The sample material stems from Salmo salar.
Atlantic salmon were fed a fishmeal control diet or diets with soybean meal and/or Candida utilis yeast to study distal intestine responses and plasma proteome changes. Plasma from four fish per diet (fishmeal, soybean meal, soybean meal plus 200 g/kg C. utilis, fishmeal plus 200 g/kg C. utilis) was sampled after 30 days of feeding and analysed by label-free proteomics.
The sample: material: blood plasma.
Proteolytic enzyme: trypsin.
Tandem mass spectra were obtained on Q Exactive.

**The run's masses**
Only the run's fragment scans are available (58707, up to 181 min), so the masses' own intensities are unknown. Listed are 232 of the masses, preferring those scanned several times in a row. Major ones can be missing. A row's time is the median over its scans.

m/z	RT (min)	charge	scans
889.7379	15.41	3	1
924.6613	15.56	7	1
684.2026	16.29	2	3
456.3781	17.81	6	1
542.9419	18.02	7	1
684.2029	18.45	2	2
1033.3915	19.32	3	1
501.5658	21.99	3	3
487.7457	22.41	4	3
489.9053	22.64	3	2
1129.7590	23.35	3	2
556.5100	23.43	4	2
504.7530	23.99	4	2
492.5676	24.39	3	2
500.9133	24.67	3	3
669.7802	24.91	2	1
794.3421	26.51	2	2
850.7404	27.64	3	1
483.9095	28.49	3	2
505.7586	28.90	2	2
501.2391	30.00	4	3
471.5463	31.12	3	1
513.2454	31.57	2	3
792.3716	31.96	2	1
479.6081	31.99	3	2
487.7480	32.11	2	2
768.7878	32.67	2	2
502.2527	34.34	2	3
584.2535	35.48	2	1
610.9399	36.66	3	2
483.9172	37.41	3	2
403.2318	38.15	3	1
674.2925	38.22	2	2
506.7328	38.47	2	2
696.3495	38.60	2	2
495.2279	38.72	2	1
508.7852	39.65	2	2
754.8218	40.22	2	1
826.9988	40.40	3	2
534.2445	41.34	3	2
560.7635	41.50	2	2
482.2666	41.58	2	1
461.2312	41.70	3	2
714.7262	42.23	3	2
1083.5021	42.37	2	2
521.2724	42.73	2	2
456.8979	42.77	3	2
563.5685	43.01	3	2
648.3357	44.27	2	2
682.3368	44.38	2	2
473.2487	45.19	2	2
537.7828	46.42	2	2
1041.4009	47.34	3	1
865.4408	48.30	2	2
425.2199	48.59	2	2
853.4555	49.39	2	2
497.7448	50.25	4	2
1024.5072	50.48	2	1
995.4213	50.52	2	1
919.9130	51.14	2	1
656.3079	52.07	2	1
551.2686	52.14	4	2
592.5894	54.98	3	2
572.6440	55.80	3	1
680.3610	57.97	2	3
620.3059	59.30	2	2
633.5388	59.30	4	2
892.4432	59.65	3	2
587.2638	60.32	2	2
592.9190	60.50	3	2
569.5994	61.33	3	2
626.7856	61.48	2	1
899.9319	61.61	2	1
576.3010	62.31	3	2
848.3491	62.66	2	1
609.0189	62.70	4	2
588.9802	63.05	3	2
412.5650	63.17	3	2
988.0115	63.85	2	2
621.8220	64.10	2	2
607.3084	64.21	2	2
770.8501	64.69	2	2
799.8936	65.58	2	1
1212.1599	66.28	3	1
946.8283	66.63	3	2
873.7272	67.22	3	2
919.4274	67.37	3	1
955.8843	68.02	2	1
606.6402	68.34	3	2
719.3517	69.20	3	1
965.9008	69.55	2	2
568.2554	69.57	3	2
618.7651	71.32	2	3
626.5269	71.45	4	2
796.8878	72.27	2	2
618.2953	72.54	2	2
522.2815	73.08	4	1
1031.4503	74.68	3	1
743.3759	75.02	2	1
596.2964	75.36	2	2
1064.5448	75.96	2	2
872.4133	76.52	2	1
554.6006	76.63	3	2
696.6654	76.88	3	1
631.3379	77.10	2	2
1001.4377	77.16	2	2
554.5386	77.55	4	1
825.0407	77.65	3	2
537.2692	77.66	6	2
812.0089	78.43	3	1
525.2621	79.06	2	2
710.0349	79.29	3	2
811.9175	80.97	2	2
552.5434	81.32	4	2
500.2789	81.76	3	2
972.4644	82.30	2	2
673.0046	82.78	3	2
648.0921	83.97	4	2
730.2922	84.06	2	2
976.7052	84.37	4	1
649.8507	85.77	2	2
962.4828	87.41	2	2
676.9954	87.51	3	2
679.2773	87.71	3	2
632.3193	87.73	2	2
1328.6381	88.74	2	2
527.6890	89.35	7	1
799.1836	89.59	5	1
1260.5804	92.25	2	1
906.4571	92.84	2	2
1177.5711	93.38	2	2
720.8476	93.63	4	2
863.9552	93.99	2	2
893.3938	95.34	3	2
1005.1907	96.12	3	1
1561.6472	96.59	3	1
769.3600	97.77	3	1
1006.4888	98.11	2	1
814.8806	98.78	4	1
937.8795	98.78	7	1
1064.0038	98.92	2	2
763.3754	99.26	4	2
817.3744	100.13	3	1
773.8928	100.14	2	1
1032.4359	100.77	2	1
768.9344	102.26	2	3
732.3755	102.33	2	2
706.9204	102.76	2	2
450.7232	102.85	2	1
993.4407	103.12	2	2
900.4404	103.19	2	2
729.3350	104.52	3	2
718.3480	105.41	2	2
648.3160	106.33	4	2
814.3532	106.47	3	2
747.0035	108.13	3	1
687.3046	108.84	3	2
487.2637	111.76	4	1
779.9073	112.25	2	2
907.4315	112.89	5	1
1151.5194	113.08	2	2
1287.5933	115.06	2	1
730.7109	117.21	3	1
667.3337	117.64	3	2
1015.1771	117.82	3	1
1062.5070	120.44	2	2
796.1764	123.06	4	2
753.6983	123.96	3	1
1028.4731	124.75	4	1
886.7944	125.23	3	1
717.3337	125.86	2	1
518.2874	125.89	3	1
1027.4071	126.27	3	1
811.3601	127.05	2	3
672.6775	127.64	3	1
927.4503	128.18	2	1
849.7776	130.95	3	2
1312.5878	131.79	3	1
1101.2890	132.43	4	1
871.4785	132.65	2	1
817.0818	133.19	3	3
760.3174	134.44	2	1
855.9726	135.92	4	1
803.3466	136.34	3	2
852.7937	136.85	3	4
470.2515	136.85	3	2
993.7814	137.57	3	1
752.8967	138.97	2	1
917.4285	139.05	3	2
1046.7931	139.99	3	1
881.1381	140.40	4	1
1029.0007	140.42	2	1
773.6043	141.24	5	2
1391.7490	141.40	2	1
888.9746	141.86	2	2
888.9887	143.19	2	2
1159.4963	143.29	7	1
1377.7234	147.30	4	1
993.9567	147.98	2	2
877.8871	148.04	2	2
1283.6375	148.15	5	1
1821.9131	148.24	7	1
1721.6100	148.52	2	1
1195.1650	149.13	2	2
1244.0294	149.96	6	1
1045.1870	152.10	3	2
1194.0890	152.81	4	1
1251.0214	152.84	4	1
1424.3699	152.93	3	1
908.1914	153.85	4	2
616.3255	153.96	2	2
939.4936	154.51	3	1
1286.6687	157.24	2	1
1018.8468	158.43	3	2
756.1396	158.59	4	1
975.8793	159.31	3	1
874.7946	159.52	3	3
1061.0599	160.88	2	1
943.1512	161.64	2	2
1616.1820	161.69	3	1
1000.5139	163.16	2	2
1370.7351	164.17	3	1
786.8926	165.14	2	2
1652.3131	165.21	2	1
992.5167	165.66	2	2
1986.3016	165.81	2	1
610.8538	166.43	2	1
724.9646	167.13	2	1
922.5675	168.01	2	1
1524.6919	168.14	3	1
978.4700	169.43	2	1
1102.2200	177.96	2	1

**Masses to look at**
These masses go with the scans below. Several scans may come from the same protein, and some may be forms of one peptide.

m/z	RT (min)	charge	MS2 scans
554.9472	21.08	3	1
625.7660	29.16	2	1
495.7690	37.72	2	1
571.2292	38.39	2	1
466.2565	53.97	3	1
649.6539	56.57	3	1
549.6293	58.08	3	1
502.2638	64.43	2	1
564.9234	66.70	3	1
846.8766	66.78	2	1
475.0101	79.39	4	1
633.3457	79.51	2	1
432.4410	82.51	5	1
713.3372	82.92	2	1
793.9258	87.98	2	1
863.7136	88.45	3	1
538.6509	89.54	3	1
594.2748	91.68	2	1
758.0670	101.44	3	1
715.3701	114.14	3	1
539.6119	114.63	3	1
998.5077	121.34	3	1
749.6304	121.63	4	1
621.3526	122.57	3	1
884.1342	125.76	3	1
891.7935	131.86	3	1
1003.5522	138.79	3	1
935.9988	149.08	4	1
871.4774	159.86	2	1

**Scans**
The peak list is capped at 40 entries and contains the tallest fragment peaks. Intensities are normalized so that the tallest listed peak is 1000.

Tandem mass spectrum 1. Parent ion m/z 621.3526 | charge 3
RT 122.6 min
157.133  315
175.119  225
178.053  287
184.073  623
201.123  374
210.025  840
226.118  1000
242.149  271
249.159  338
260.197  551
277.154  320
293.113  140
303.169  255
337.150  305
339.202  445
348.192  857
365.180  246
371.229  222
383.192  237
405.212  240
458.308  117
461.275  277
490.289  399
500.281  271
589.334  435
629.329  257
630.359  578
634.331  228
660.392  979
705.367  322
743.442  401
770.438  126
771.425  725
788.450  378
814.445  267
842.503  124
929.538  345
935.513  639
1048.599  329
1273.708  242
Interpreted peaks: 260.20 [y2] | 490.29 [y4] | 660.39 [y6] | 788.45 [y7] | 935.51 [y8] | 1048.60 [y9] | 1273.71 [y11] | 348.19 [b3] | 461.28 [b4] | 589.33 [b5] | 814.45 [b7] | 371.23 [y3-H2O] | 770.44 [y7-H2O] | 771.43 [y7-NH3] | 157.13 [a2] | 226.12 [int QP] | 242.15 [int LQ] | 249.16 [int YL-CO] | 277.15 [int YL] | 339.20 [int LQP] | 405.21 [int YLQ]
Top candidate: LAYLQPQLFQGLTELK
Conf.: 98%
Source protein: Insulin-like growth factor-binding protein complex acid labile subunit (LOC106607361, A0A1S3S5X3)
Probable co-eluting peptide: ISLSVLGDILGR/2 at m/z 621.87, with 175.12 [y1] | 201.12 [b2] | 458.31 [y4] | 630.36 [y6] | 743.44 [y7] | 842.50 [y8] | 929.54 [y9]

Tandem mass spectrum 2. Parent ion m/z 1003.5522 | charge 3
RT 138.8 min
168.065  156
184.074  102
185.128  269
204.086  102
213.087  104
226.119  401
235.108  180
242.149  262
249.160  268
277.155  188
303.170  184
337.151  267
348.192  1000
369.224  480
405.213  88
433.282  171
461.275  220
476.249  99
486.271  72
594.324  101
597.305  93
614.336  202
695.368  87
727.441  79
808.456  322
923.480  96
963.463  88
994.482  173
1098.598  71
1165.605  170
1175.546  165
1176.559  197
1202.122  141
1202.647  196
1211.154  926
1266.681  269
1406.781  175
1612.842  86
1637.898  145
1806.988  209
Compared with scan 1, the neutral mass is about 1146.60 Da heavier. The peaks in common include that scan's b3 and b4. Shifted by that mass: that scan's y2 to 1406.78 (y12 here), y6 to 1806.99 (y16 here).
Interpreted peaks: 594.32 [y5] | 695.37 [y6] | 808.46 [y7] | 923.48 [y8] | 1165.61 [y10] | 1406.78 [y12] | 1806.99 [y16] | 185.13 [b2] | 348.19 [b3] | 461.28 [b4] | 1202.65 [b10] | 433.28 [a4] | 405.21 [int YLQ] | 476.25 [int AYLQ] | 486.27 [int PQLF]
Top candidate: LAYLQPQLFQGLTELKELDLTGNYLK
Conf.: 90%
Source protein: Insulin-like growth factor-binding protein complex acid labile subunit (LOC106607361, A0A1S3S5X3)

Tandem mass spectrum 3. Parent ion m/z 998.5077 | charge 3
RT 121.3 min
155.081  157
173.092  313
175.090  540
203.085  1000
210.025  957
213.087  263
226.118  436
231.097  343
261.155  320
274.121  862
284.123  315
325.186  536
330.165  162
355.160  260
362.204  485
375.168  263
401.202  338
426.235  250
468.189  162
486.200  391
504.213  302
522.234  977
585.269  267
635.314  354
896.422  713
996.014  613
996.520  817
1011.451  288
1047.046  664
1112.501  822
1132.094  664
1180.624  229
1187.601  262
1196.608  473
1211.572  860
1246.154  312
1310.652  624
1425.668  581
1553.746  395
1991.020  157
Interpreted peaks: 261.16 [y3] | 362.20 [y4] | 522.23 [y5] | 635.31 [y6] | 896.42 [y8] | 1011.45 [y9] | 1112.50 [y10] | 1211.57 [y11] | 1310.65 [y12] | 1425.67 [y13] | 1553.75 [y14] | 1991.02 [y18] | 996.01 [y18 2+] | 203.09 [b2] | 274.12 [b3] | 375.17 [b4] | 504.21 [b5] | 173.09 [y4-NH3 2+] | 1187.60 [y22-NH3 2+] | 486.20 [b5-H2O] | 585.27 [b6-H2O] | 175.09 [a2] | 213.09 [int TE-H2O] | 231.10 [int TE] | 325.19 [int PLN] | 330.17 [int TEV] | 401.20 [int ATEV] | 426.24 [int TPLN] | 996.52 [y18 2+ isotope]
Top candidate: MAATEVEGITPLNLKDVVTDNFLC[+57.0215]TGGK
Conf.: 99%
Source protein: C3/C5 convertase (LOC106563698, A0A1S3L2E5)

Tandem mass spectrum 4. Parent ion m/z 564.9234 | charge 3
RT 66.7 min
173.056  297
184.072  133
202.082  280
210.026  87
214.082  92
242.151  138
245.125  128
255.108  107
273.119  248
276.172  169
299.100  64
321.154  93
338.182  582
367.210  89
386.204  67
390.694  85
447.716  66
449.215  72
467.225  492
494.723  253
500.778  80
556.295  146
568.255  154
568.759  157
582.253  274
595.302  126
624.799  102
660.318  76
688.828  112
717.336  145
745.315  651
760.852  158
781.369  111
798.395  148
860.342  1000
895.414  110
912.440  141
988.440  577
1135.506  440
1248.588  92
Interpreted peaks: 338.18 [y2] | 467.23 [y3] | 582.25 [y4] | 745.32 [y5] | 860.34 [y6] | 988.44 [y7] | 494.72 [y7 2+] | 1135.51 [y8] | 568.26 [y8 2+] | 1248.59 [y9] | 624.80 [y9 2+] | 660.32 [y10 2+] | 688.83 [y11 2+] | 717.34 [y12 2+] | 760.85 [y13 2+] | 173.06 [b2] | 321.15 [y2-NH3] | 449.22 [y3-H2O] | 299.10 [b4-H2O] | 184.07 [int SGG-H2O] | 202.08 [int SGG] | 242.15 [int GAL] | 273.12 [int SGGA] | 276.17 [int FK] | 568.76 [y8 2+ isotope]
Top candidate: GDSGGALFKDYDEYR
Conf.: 99%
Source protein: C3/C5 convertase (LOC106563698, A0A1S3L2E5)

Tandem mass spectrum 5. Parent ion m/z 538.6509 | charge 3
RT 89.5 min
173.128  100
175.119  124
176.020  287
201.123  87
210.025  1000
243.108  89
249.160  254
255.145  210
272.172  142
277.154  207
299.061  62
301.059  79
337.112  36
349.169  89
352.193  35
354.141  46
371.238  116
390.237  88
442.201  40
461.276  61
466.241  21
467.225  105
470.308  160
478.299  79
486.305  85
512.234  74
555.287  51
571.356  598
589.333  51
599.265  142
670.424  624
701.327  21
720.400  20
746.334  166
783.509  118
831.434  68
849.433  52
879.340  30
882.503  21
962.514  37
Interpreted peaks: 175.12 [y1] | 272.17 [y2] | 371.24 [y3] | 470.31 [y4] | 571.36 [y5] | 670.42 [y6] | 783.51 [y7] | 277.15 [b2] | 390.24 [b3] | 461.28 [b4] | 589.33 [b5] | 831.43 [b7] | 255.15 [y2-NH3] | 249.16 [a2] | 173.13 [int VT-CO] | 201.12 [int VT] | 243.11 [int QN] | 442.20 [int AQNQ]
Top candidate: LYLAQNQIVTVVPR
Conf.: 99%
Source protein: Insulin-like growth factor-binding protein complex acid labile subunit (LOC106607361, A0A1S3S5X3)

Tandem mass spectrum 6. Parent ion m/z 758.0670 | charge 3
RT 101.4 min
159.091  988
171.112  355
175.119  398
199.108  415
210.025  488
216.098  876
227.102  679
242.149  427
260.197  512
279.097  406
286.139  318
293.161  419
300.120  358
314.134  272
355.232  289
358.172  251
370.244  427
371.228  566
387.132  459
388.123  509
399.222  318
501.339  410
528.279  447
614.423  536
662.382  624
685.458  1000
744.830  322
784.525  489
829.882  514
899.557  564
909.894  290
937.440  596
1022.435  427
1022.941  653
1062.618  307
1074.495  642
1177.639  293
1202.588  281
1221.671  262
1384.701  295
Interpreted peaks: 260.20 [y2] | 501.34 [y4] | 614.42 [y5] | 685.46 [y6] | 784.53 [y7] | 899.56 [y8] | 1062.62 [y9] | 1177.64 [y10] | 358.17 [b3] | 528.28 [b5] | 744.83 [b12 2+] | 829.88 [b14 2+] | 370.24 [y3-H2O] | 371.23 [y3-NH3] | 286.14 [int DGI] | 355.23 [int LIQ] | 399.22 [int DVAL]
Top candidate: KNDGIKEFYDYDVALIQLK
Conf.: 99%
Source protein: C3/C5 convertase (LOC106563698, A0A1S3L2E5)

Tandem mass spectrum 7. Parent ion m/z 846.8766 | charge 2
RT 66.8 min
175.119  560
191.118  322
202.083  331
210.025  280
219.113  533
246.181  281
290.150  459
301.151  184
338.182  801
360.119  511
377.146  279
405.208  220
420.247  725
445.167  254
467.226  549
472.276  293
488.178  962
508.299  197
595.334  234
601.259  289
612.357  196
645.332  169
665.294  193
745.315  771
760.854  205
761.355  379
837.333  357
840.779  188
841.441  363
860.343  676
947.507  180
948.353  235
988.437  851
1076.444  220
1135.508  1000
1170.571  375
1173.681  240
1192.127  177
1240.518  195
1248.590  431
The same neutral mass as scan 4, in a different charge state and at about the same time. Shared peaks include that scan's y2, y3, y5, y6, y7, y8, y9 and y13 2+.
Interpreted peaks: 175.12 [y1] | 338.18 [y2] | 467.23 [y3] | 745.32 [y5] | 860.34 [y6] | 988.44 [y7] | 1135.51 [y8] | 1248.59 [y9] | 760.85 [y13 2+] | 445.17 [b6] | 202.08 [int SGG]
Top candidate: GDSGGALFKDYDEYR
Conf.: 99%
Source protein: C3/C5 convertase (LOC106563698, A0A1S3L2E5)

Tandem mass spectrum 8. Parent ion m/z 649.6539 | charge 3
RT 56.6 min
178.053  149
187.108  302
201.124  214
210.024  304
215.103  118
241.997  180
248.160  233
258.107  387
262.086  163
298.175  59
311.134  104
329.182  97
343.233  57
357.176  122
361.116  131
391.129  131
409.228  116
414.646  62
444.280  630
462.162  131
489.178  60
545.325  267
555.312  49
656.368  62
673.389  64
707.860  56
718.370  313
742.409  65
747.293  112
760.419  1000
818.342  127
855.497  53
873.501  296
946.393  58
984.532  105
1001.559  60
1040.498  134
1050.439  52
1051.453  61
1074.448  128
Interpreted peaks: 409.23 [y3] | 1040.50 [y9] | 707.86 [y12 2+] | 215.10 [b2] | 187.11 [a2]
Top candidate: DVVTDNFLC[+57.0215]TGGKQPHR isolated at M+3
Conf.: 65%
Competing matches: something else (35%)
Source protein: C3/C5 convertase (LOC106563698, A0A1S3L2E5), if the peptide is right

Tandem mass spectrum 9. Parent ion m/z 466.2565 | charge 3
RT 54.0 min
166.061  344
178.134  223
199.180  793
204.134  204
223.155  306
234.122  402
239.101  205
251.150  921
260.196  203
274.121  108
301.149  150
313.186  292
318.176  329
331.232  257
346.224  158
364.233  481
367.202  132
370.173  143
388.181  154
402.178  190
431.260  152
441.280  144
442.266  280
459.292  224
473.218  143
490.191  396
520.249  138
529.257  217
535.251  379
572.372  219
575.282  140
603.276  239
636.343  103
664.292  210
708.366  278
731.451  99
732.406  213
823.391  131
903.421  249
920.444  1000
Interpreted peaks: 204.13 [y2] | 318.18 [y3] | 431.26 [y4] | 708.37 [y6] | 823.39 [y7] | 920.44 [y8] | 529.26 [y9 2+] | 301.15 [y3-NH3] | 903.42 [y8-NH3] | 520.25 [y9-H2O 2+] | 199.18 [a2] | 364.23 [int ILH] | 490.19 [int PDYN] | 603.28 [int PDYNI]
Top candidate: IILHPDYNINGK
Conf.: 99%
Source protein: C3/C5 convertase (LOC106563698, A0A1S3L2E5)

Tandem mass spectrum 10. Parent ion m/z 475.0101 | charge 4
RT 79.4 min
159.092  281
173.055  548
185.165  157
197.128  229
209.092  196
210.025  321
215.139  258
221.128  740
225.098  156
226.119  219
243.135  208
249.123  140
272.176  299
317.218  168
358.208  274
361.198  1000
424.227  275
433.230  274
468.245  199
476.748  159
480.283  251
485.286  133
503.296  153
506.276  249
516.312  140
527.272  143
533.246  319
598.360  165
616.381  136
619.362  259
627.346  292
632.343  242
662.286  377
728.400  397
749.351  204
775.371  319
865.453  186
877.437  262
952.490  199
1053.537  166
Interpreted peaks: 317.22 [y3] | 480.28 [y4] | 627.35 [y5] | 728.40 [y6] | 865.45 [y7] | 433.23 [y7 2+] | 952.49 [y8] | 476.75 [y8 2+] | 1053.54 [y9] | 527.27 [y9 2+] | 503.30 [b4] | 632.34 [b5] | 424.23 [b11 3+] | 485.29 [b4-H2O]
Top candidate: FNKLEVLTSHTFYGLK
Conf.: 99%
Source protein: Insulin-like growth factor-binding protein complex acid labile subunit (LOC106607361, A0A1S3S5X3)

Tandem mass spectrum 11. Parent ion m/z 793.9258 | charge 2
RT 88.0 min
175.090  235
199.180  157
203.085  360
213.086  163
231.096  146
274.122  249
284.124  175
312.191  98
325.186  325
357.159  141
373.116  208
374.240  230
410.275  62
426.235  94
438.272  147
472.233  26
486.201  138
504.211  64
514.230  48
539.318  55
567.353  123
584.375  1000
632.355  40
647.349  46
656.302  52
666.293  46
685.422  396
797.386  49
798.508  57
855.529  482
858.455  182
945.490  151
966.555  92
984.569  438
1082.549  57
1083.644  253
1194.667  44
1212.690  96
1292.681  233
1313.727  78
Relative to scan 3, the neutral mass is about 1406.66 Da lighter. Recurring here: that scan's b2, b3 and b5.
Interpreted peaks: 374.24 [y3] | 584.38 [y5] | 685.42 [y6] | 798.51 [y7] | 855.53 [y8] | 984.57 [y9] | 1083.64 [y10] | 1212.69 [y11] | 1313.73 [y12] | 203.09 [b2] | 274.12 [b3] | 504.21 [b5] | 567.35 [y5-NH3] | 966.56 [y9-H2O] | 1194.67 [y11-H2O] | 357.16 [b4-H2O] | 486.20 [b5-H2O] | 175.09 [a2] | 213.09 [int TE-H2O] | 231.10 [int TE] | 312.19 [int ITP] | 325.19 [int PLN] | 426.24 [int TPLN] | 438.27 [int PLNL]
Top candidate: MAATEVEGITPLNLK
Conf.: 99%
Source protein: C3/C5 convertase (LOC106563698, A0A1S3L2E5)
Probable co-eluting peptide: MC[+57.0215]PDC[+57.0215]PTLLPLHSPEGLESVK/3 at m/z 794.05, with 858.46 [y8] | 945.49 [y9] | 1082.55 [y10] | 1292.68 [y12]

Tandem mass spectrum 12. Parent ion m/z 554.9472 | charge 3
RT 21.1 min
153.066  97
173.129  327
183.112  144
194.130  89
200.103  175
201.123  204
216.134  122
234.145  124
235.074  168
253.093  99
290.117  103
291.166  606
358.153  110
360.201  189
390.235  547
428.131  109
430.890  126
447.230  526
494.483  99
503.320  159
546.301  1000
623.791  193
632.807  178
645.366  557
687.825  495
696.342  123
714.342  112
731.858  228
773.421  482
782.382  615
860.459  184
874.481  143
Interpreted peaks: 234.15 [y2] | 291.17 [y3] | 390.24 [y4] | 503.32 [y5] | 860.46 [y8] | 696.34 [y12 2+] | 731.86 [y13 2+] | 782.38 [y14 2+] | 201.12 [b2] | 216.13 [y2-H2O] | 623.79 [y11-NH3 2+] | 687.83 [y12-NH3 2+] | 183.11 [b2-H2O] | 173.13 [a2] | 200.10 [int AQ] | 358.15 [int GHY]
Top candidate: VTAQC[+57.0215]DKGHYIVGSK
Conf.: 99%
Source protein: C4b-binding protein alpha chain-like isoform X1 (LOC106612146, A0ABM3FA09)

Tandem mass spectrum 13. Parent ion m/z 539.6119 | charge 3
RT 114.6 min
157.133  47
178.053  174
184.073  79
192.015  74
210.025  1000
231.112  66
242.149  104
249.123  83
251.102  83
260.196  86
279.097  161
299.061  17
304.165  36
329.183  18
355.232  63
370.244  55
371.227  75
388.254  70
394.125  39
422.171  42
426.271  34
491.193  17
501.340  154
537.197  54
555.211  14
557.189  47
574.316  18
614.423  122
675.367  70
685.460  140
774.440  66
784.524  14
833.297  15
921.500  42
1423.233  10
Relative to scan 6, the neutral mass is about 655.37 Da lighter. Recurring here: that scan's y2, y4, y5, y6 and y7.
Interpreted peaks: 260.20 [y2] | 388.25 [y3] | 501.34 [y4] | 614.42 [y5] | 685.46 [y6] | 784.52 [y7] | 555.21 [b4] | 833.30 [b6] | 370.24 [y3-H2O] | 371.23 [y3-NH3] | 422.17 [b3-H2O] | 537.20 [b4-H2O] | 249.12 [a2] | 355.23 [int LIQ] | 394.13 [int DYD] | 426.27 [int ALIQ] | 557.19 [int YDYD]
Top candidate: EFYDYDVALIQLK
Conf.: 99%
Source protein: C3/C5 convertase (LOC106563698, A0A1S3L2E5)

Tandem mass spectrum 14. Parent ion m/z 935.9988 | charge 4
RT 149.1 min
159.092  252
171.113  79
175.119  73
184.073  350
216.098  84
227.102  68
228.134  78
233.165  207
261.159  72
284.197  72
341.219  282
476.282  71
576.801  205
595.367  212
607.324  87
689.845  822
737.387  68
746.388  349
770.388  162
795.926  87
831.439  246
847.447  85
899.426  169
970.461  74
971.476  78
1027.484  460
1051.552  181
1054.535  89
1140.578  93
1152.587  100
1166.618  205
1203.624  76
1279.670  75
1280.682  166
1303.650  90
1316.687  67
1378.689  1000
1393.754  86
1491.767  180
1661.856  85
Interpreted peaks: 175.12 [y1] | 595.37 [y5] | 847.45 [y7] | 1051.55 [y9] | 1152.59 [y10] | 576.80 [y10 2+] | 1378.69 [y12] | 689.85 [y12 2+] | 1491.77 [y13] | 746.39 [y13 2+] | 795.93 [y14 2+] | 1661.86 [y15] | 831.44 [y15 2+] | 1166.62 [y21 2+] | 261.16 [b2] | 737.39 [y13-H2O 2+] | 233.17 [a2] | 171.11 [int GL] | 227.10 [int PE] | 228.13 [int LN] | 284.20 [int LAV] | 341.22 [int LLN] | 159.09 [imm. W]
Top candidate: LFAGLPHM[+15.9949]WLLNLGWNSLAVLPETGFHDLHGLR
Conf.: 85%
Competing matches: something else (15%)
Source protein: Insulin-like growth factor-binding protein complex acid labile subunit (LOC106607361, A0A1S3S5X3)

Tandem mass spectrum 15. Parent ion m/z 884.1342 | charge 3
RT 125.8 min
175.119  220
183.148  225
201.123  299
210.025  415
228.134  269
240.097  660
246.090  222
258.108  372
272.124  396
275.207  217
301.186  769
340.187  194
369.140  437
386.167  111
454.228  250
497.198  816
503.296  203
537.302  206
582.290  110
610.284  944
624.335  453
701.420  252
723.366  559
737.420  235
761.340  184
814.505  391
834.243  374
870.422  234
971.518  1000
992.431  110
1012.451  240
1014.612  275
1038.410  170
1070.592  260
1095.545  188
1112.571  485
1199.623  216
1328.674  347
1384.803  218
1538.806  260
Interpreted peaks: 275.21 [y2] | 537.30 [y4] | 624.34 [y5] | 737.42 [y6] | 971.52 [y8] | 1070.59 [y9] | 1199.62 [y10] | 1328.67 [y11] | 1538.81 [y13] | 240.10 [b2] | 369.14 [b3] | 497.20 [b4] | 610.28 [b5] | 723.37 [b6] | 1112.57 [b9] | 1095.55 [b9-NH3] | 582.29 [a5] | 201.12 [int IS] | 258.11 [int QE] | 340.19 [int PLE] | 386.17 [int QEQ] | 454.23 [int NPLE] | 503.30 [int LFKN]
Top candidate: [-17.0265]-QQEQILFKNPLEEVSFISFDKK
Conf.: 99%
Source protein: C3/C5 convertase (LOC106563698, A0A1S3L2E5)

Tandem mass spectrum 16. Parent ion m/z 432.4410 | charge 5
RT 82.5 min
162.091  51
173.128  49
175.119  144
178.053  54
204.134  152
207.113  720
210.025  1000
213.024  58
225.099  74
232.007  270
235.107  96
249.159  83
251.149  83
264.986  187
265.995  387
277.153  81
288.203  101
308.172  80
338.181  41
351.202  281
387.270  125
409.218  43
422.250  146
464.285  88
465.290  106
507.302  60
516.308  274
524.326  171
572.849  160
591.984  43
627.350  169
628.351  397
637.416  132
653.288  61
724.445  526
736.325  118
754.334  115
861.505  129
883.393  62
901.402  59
Interpreted peaks: 175.12 [y1] | 288.20 [y2] | 387.27 [y3] | 524.33 [y4] | 637.42 [y5] | 724.45 [y6] | 861.51 [y7] | 516.31 [y9 2+] | 572.85 [y10 2+] | 591.98 [y15 3+] | 507.30 [y4-NH3] | 422.25 [y7-H2O 2+] | 173.13 [a2] | 308.17 [int GLH] | 338.18 [int LHS] | 409.22 [int SALH]
Top candidate: LSALHDETFLGLHSLHVLR
Conf.: 99%
Source protein: a variant or close relative of Insulin-like growth factor-binding protein complex acid labile subunit (LOC106607361, A0A1S3S5X3)

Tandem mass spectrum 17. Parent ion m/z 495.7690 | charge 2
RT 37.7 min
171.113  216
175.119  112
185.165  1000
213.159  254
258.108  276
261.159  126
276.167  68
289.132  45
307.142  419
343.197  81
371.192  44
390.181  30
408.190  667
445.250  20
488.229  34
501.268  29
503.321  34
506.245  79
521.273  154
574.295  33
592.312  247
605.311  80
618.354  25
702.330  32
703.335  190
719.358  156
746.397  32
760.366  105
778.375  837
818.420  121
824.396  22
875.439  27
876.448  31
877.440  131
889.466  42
Interpreted peaks: 307.14 [y2] | 408.19 [y3] | 521.27 [y4] | 592.31 [y5] | 778.38 [y7] | 877.44 [y8] | 213.16 [b2] | 289.13 [y2-H2O] | 390.18 [y3-H2O] | 574.30 [y5-H2O] | 760.37 [y7-H2O] | 185.17 [a2] | 258.11 [int GEA] | 371.19 [int GEAI]
Top candidate: LVGEAITC[+57.0215]K
Conf.: 99%
Source protein: C3/C5 convertase (LOC106563698, A0A1S3L2E5)

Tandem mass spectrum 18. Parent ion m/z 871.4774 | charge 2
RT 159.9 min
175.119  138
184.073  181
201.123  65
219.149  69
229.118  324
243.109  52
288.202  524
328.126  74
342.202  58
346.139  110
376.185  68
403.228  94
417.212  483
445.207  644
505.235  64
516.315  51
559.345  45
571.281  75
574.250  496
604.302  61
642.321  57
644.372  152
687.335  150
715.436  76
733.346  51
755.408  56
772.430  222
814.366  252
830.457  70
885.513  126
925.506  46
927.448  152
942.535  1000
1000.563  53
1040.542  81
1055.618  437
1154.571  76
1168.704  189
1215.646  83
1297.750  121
Interpreted peaks: 175.12 [y1] | 288.20 [y2] | 403.23 [y3] | 516.32 [y4] | 644.37 [y5] | 772.43 [y6] | 885.51 [y7] | 942.54 [y8] | 1055.62 [y9] | 1168.70 [y10] | 1297.75 [y11] | 346.14 [b3] | 445.21 [b4] | 574.25 [b5] | 687.34 [b6] | 755.41 [y6-NH3] | 925.51 [y8-NH3] | 328.13 [b3-H2O] | 417.21 [a4] | 201.12 [int VE-CO] | 229.12 [int VE] | 342.20 [int VEL] | 376.19 [int FVE]
Top candidate: [-17.0265]-QSFVELLGLQQLDLR
Conf.: 99%
Source protein: Insulin-like growth factor-binding protein complex acid labile subunit (LOC106607361, A0A1S3S5X3)

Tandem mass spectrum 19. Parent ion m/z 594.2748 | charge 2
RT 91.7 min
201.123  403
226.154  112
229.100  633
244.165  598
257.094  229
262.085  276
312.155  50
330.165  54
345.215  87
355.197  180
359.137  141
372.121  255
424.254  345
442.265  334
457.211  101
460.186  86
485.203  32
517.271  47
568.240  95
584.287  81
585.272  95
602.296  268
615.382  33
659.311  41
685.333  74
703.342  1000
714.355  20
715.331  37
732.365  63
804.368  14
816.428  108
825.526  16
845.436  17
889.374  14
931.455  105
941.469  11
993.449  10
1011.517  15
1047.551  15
Interpreted peaks: 244.17 [y2] | 345.22 [y3] | 442.27 [y4] | 602.30 [y5] | 703.34 [y6] | 816.43 [y7] | 931.46 [y8] | 257.09 [b2] | 372.12 [b3] | 485.20 [b4] | 226.15 [y2-H2O] | 424.25 [y4-H2O] | 584.29 [y5-H2O] | 685.33 [y6-H2O] | 568.24 [b5-H2O] | 229.10 [a2] | 457.21 [a4] | 585.27 [precursor-H2O 2+] | 262.09 [int TC[+57.0215]] | 312.16 [int DIT-H2O] | 330.17 [int DIT] | 359.14 [int TC[+57.0215]P] | 460.19 [int TC[+57.0215]PT]
Top candidate: C[+39.9949]IDITC[+57.0215]PTPK
Conf.: 75%
Competing matches: something else (25%)
Source protein: C4b-binding protein alpha chain-like isoform X1 (LOC106612146, A0ABM3FA09), if the peptide is right

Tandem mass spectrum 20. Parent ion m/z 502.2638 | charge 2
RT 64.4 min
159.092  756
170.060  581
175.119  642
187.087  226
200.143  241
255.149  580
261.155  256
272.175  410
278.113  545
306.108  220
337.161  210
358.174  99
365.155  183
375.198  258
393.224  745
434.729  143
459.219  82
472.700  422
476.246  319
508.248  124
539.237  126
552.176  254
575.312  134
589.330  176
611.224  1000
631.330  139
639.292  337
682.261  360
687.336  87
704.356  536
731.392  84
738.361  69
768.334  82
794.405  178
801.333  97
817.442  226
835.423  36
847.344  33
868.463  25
Interpreted peaks: 261.16 [y2] | 375.20 [y3] | 476.25 [y4] | 589.33 [y5] | 704.36 [y6] | 817.44 [y7] | 358.17 [y3-NH3] | 459.22 [y4-NH3] | 687.34 [y6-NH3] | 272.18 [a2] | 159.09 [imm. W]
Top candidate: WLDLTNNK
Conf.: 99%
Source protein: Insulin-like growth factor-binding protein complex acid labile subunit (LOC106607361, A0A1S3S5X3)

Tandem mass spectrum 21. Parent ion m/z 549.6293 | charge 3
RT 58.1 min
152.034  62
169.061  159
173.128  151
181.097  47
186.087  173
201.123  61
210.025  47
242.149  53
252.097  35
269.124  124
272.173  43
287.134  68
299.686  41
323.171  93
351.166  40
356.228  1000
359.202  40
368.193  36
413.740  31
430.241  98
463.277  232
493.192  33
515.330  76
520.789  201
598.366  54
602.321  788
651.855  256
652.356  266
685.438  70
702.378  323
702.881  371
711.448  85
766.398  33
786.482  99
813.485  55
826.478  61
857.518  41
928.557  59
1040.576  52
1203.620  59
Interpreted peaks: -
Top candidate: no peptide assigned

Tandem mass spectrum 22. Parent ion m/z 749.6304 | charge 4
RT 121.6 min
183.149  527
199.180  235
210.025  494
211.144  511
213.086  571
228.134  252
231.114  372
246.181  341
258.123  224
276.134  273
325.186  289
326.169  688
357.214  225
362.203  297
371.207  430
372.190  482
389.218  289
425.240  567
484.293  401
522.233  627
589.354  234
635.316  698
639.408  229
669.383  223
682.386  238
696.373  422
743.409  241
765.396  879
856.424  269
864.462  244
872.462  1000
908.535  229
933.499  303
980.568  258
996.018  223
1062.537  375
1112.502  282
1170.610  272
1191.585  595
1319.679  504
Interpreted peaks: 362.20 [y4] | 522.23 [y5] | 635.32 [y6] | 1112.50 [y10] | 996.02 [y18 2+]
Top candidate: MAATEVEGITPLNLKDVVTDNFLC[+57.0215]TGGK isolated at M+2
Conf.: 60%
Competing matches: something else (40%)
Source protein: C3/C5 convertase (LOC106563698, A0A1S3L2E5), if the peptide is right

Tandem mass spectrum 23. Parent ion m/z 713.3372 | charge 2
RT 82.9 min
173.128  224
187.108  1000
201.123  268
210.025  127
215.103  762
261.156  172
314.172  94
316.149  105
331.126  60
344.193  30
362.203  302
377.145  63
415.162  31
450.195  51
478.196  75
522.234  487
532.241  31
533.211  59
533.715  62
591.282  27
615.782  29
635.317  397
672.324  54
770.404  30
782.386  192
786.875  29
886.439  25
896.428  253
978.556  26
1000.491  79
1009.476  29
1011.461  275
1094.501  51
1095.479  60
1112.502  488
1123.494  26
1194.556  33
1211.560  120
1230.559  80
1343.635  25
Compared with scan 3, the neutral mass is about 1567.84 Da lighter. Shared peaks include scan 3's y3, y4, y5, y6, y8, y9 and y10.
Interpreted peaks: 261.16 [y3] | 362.20 [y4] | 522.23 [y5] | 635.32 [y6] | 782.39 [y7] | 896.43 [y8] | 1011.46 [y9] | 1112.50 [y10] | 215.10 [b2] | 314.17 [b3] | 344.19 [y4-H2O] | 1094.50 [y10-H2O] | 1095.48 [y10-NH3] | 187.11 [a2] | 173.13 [int VT-CO] | 201.12 [int VT] | 316.15 [int VTD] | 331.13 [int TDN] | 377.15 [int DNF] | 478.20 [int TDNF]
Top candidate: DVVTDNFLC[+57.0215]TGGK
Conf.: 99%
Source protein: C3/C5 convertase (LOC106563698, A0A1S3L2E5)

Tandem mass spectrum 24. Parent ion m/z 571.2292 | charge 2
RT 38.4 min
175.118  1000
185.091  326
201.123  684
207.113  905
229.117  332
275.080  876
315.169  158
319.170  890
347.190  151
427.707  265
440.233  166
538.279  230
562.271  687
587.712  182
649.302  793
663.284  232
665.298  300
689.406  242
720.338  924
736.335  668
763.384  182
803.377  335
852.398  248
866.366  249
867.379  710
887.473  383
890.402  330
Interpreted peaks: 175.12 [y1] | 319.17 [y3] | 562.27 [y5] | 649.30 [y6] | 720.34 [y7] | 867.38 [y8] | 275.08 [b2] | 803.38 [y8-CH4SO]
Top candidate: NC[+57.0215]M[+15.9949]ASGWSGR
Conf.: 99%
Source protein: C4b-binding protein alpha chain-like isoform X1 (LOC106612146, A0ABM3FA09)

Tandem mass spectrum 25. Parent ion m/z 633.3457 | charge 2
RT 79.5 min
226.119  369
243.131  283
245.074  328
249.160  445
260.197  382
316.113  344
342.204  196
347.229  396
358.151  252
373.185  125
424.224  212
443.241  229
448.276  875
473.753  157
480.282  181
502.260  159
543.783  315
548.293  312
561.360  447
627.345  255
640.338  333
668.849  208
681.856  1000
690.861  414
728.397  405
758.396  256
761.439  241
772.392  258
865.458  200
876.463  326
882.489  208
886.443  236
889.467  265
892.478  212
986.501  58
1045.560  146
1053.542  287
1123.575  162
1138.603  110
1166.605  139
Against scan 10, the neutral mass is about 631.33 Da lighter. The peaks in common include scan 10's y4, y5, y6, y7 and y9.
Interpreted peaks: 260.20 [y2] | 480.28 [y4] | 627.35 [y5] | 728.40 [y6] | 865.46 [y7] | 1053.54 [y9] | 424.22 [y7-H2O 2+]
Top candidate: VLTSHTFYGLK
Conf.: 99%
Source protein: Insulin-like growth factor-binding protein complex acid labile subunit (LOC106607361, A0A1S3S5X3)

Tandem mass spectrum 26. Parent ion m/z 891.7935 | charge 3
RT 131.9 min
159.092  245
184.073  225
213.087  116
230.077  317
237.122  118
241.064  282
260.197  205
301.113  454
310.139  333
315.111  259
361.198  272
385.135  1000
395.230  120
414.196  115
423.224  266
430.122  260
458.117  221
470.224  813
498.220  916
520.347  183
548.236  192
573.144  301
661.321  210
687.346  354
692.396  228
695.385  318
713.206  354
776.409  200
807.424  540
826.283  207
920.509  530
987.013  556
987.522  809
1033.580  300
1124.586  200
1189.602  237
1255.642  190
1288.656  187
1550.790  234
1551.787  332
Interpreted peaks: 987.52 [y8] | 1124.59 [y9] | 1550.79 [y13] | 987.01 [y17 2+] | 230.08 [b2] | 301.11 [b3] | 414.20 [b4] | 310.14 [int PPD] | 395.23 [int SIPP] | 423.22 [int IPPD] | 159.09 [imm. W] | 1551.79 [y13 isotope]
Top candidate: DNALSSIPPDIPDTLHQLWLTGNR
Conf.: 90%
Source protein: Insulin-like growth factor-binding protein complex acid labile subunit (LOC106607361, A0A1S3S5X3)

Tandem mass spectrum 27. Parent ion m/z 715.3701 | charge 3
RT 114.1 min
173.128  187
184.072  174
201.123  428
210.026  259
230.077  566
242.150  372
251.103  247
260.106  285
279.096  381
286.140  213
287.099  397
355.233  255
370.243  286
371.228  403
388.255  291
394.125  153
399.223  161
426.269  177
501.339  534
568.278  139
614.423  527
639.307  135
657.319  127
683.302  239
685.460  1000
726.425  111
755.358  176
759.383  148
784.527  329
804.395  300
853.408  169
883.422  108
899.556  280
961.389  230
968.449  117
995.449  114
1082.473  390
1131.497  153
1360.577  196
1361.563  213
Compared with scan 6, the neutral mass is about 128.09 Da lighter. Shared peaks include scan 6's y4, y5, y6, y7 and y8. Shifted by that mass: that scan's b3 to 230.08 (b2 here).
Interpreted peaks: 388.26 [y3] | 501.34 [y4] | 614.42 [y5] | 685.46 [y6] | 784.53 [y7] | 899.56 [y8] | 230.08 [b2] | 287.10 [b3] | 657.32 [b6] | 804.40 [b7] | 1082.47 [b9] | 1360.58 [b11] | 370.24 [y3-H2O] | 371.23 [y3-NH3] | 639.31 [b6-H2O] | 242.15 [int IQ] | 251.10 [int YD-CO] | 279.10 [int YD] | 286.14 [int DGI] | 355.23 [int LIQ] | 394.13 [int DYD] | 399.22 [int DVAL] | 426.27 [int ALIQ] | 568.28 [int KEFY]
Top candidate: NDGIKEFYDYDVALIQLK
Conf.: 99%
Source protein: C3/C5 convertase (LOC106563698, A0A1S3L2E5)

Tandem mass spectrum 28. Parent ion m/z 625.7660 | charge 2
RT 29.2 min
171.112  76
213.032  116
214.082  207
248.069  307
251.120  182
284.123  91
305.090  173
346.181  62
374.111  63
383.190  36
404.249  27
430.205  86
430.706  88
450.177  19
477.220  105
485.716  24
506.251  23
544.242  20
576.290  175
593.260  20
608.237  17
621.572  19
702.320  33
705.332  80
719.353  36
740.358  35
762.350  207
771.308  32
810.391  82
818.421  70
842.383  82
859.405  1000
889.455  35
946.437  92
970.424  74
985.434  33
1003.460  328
Interpreted peaks: 346.18 [y3] | 477.22 [y4] | 576.29 [y5] | 705.33 [y6] | 762.35 [y7] | 859.41 [y8] | 430.21 [y8 2+] | 946.44 [y9] | 1003.46 [y10] | 248.07 [b2] | 305.09 [b3] | 842.38 [y8-NH3] | 374.11 [b4-H2O] | 284.12 [int PGE] | 383.19 [int PGEV] | 430.71 [y8 2+ isotope]
Top candidate: SC[+57.0215]GSPGEVMNGR
Conf.: 99%
Source protein: C4b-binding protein alpha chain-like isoform X1 (LOC106612146, A0ABM3FA09)

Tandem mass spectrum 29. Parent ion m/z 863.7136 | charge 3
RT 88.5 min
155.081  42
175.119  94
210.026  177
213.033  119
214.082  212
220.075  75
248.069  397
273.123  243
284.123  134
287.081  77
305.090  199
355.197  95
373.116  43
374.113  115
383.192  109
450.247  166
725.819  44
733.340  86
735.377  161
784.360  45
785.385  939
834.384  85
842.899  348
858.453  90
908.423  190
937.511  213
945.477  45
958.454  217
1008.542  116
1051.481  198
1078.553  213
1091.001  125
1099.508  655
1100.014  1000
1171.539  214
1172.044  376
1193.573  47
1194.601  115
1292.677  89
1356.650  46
Relative to scan 28, the neutral mass is about 1338.60 Da heavier. The peaks in common include scan 28's b2 and b3. Shifted by that mass, divided by the ion's charge: that scan's y8 2+ to 1099.51 (y20 2+ here).
Interpreted peaks: 175.12 [y1] | 450.25 [y4] | 735.38 [y7] | 1078.55 [y10] | 1193.57 [y11] | 1356.65 [y12] | 785.39 [y14 2+] | 842.90 [y15 2+] | 908.42 [y16 2+] | 1099.51 [y20 2+] | 1171.54 [y22 2+] | 248.07 [b2] | 305.09 [b3] | 834.38 [y15-NH3 2+] | 1091.00 [y20-NH3 2+] | 287.08 [b3-H2O] | 374.11 [b4-H2O] | 220.08 [a2] | 155.08 [int PG] | 284.12 [int PGE] | 383.19 [int PGEV] | 1100.01 [y20 2+ isotope] | 1172.04 [y22 2+ isotope]
Top candidate: SC[+57.0215]GSPGEVMN[+0.9840]GRYDLTEGVEFGAR
Conf.: 99%
Source protein: C4b-binding protein alpha chain-like isoform X1 (LOC106612146, A0ABM3FA09)

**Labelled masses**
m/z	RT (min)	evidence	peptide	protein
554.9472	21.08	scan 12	VTAQC[+57.0215]DKGHYIVGSK	C4b-binding protein alpha chain-like isoform X1 (A0ABM3FA09)
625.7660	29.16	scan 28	SC[+57.0215]GSPGEVMNGR	C4b-binding protein alpha chain-like isoform X1 (A0ABM3FA09)
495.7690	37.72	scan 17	LVGEAITC[+57.0215]K	C3/C5 convertase (A0A1S3L2E5)
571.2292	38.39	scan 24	NC[+57.0215]M[+15.9949]ASGWSGR	C4b-binding protein alpha chain-like isoform X1 (A0ABM3FA09)
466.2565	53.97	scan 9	IILHPDYNINGK	C3/C5 convertase (A0A1S3L2E5)
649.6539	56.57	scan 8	DVVTDNFLC[+57.0215]TGGKQPHR isolated at M+3 (uncertain)	C3/C5 convertase (A0A1S3L2E5), if the peptide is right
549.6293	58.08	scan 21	no label	-
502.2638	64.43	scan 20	WLDLTNNK	Insulin-like growth factor-binding protein complex acid labile subunit (A0A1S3S5X3)
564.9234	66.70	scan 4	GDSGGALFKDYDEYR	C3/C5 convertase (A0A1S3L2E5)
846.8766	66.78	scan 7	GDSGGALFKDYDEYR	C3/C5 convertase (A0A1S3L2E5)
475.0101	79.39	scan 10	FNKLEVLTSHTFYGLK	Insulin-like growth factor-binding protein complex acid labile subunit (A0A1S3S5X3)
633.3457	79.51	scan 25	VLTSHTFYGLK	Insulin-like growth factor-binding protein complex acid labile subunit (A0A1S3S5X3)
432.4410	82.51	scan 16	LSALHDETFLGLHSLHVLR	a variant or close relative of Insulin-like growth factor-binding protein complex acid labile subunit (A0A1S3S5X3)
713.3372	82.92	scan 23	DVVTDNFLC[+57.0215]TGGK	C3/C5 convertase (A0A1S3L2E5)
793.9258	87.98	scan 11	MAATEVEGITPLNLK	C3/C5 convertase (A0A1S3L2E5)
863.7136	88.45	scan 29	SC[+57.0215]GSPGEVMN[+0.9840]GRYDLTEGVEFGAR	C4b-binding protein alpha chain-like isoform X1 (A0ABM3FA09)
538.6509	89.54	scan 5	LYLAQNQIVTVVPR	Insulin-like growth factor-binding protein complex acid labile subunit (A0A1S3S5X3)
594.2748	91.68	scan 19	C[+39.9949]IDITC[+57.0215]PTPK (uncertain)	C4b-binding protein alpha chain-like isoform X1 (A0ABM3FA09), if the peptide is right
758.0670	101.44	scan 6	KNDGIKEFYDYDVALIQLK	C3/C5 convertase (A0A1S3L2E5)
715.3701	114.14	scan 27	NDGIKEFYDYDVALIQLK	C3/C5 convertase (A0A1S3L2E5)
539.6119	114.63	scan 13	EFYDYDVALIQLK	C3/C5 convertase (A0A1S3L2E5)
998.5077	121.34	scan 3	MAATEVEGITPLNLKDVVTDNFLC[+57.0215]TGGK	C3/C5 convertase (A0A1S3L2E5)
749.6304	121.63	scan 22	MAATEVEGITPLNLKDVVTDNFLC[+57.0215]TGGK isolated at M+2 (uncertain)	C3/C5 convertase (A0A1S3L2E5), if the peptide is right
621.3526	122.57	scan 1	LAYLQPQLFQGLTELK	Insulin-like growth factor-binding protein complex acid labile subunit (A0A1S3S5X3)
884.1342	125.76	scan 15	[-17.0265]-QQEQILFKNPLEEVSFISFDKK	C3/C5 convertase (A0A1S3L2E5)
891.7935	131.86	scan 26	DNALSSIPPDIPDTLHQLWLTGNR	Insulin-like growth factor-binding protein complex acid labile subunit (A0A1S3S5X3)
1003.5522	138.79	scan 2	LAYLQPQLFQGLTELKELDLTGNYLK	Insulin-like growth factor-binding protein complex acid labile subunit (A0A1S3S5X3)
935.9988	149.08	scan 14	LFAGLPHM[+15.9949]WLLNLGWNSLAVLPETGFHDLHGLR	Insulin-like growth factor-binding protein complex acid labile subunit (A0A1S3S5X3)
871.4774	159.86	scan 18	[-17.0265]-QSFVELLGLQQLDLR	Insulin-like growth factor-binding protein complex acid labile subunit (A0A1S3S5X3)

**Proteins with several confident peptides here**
- Scans 1, 2, 5, 10, 14, 16, 18, 20, 25 and 26: 10 peptides of Insulin-like growth factor-binding protein complex acid labile subunit (LOC106607361, A0A1S3S5X3) or of its close relatives.
- Scans 3, 4, 6, 7, 9, 11, 13, 15, 17, 23 and 27: 10 peptides of C3/C5 convertase (LOC106563698, A0A1S3L2E5). These scans cover residues 548-578, 604-634, 658-685 and 696-710 of its 773 residues. Scans 8 and 22 may belong here too.
- Scans 12, 24, 28 and 29: 4 peptides of C4b-binding protein alpha chain-like isoform X1 (LOC106612146, A0ABM3FA09). These scans cover residues 90-128 and 131-140 of its 313 residues. Scan 19 may belong here too.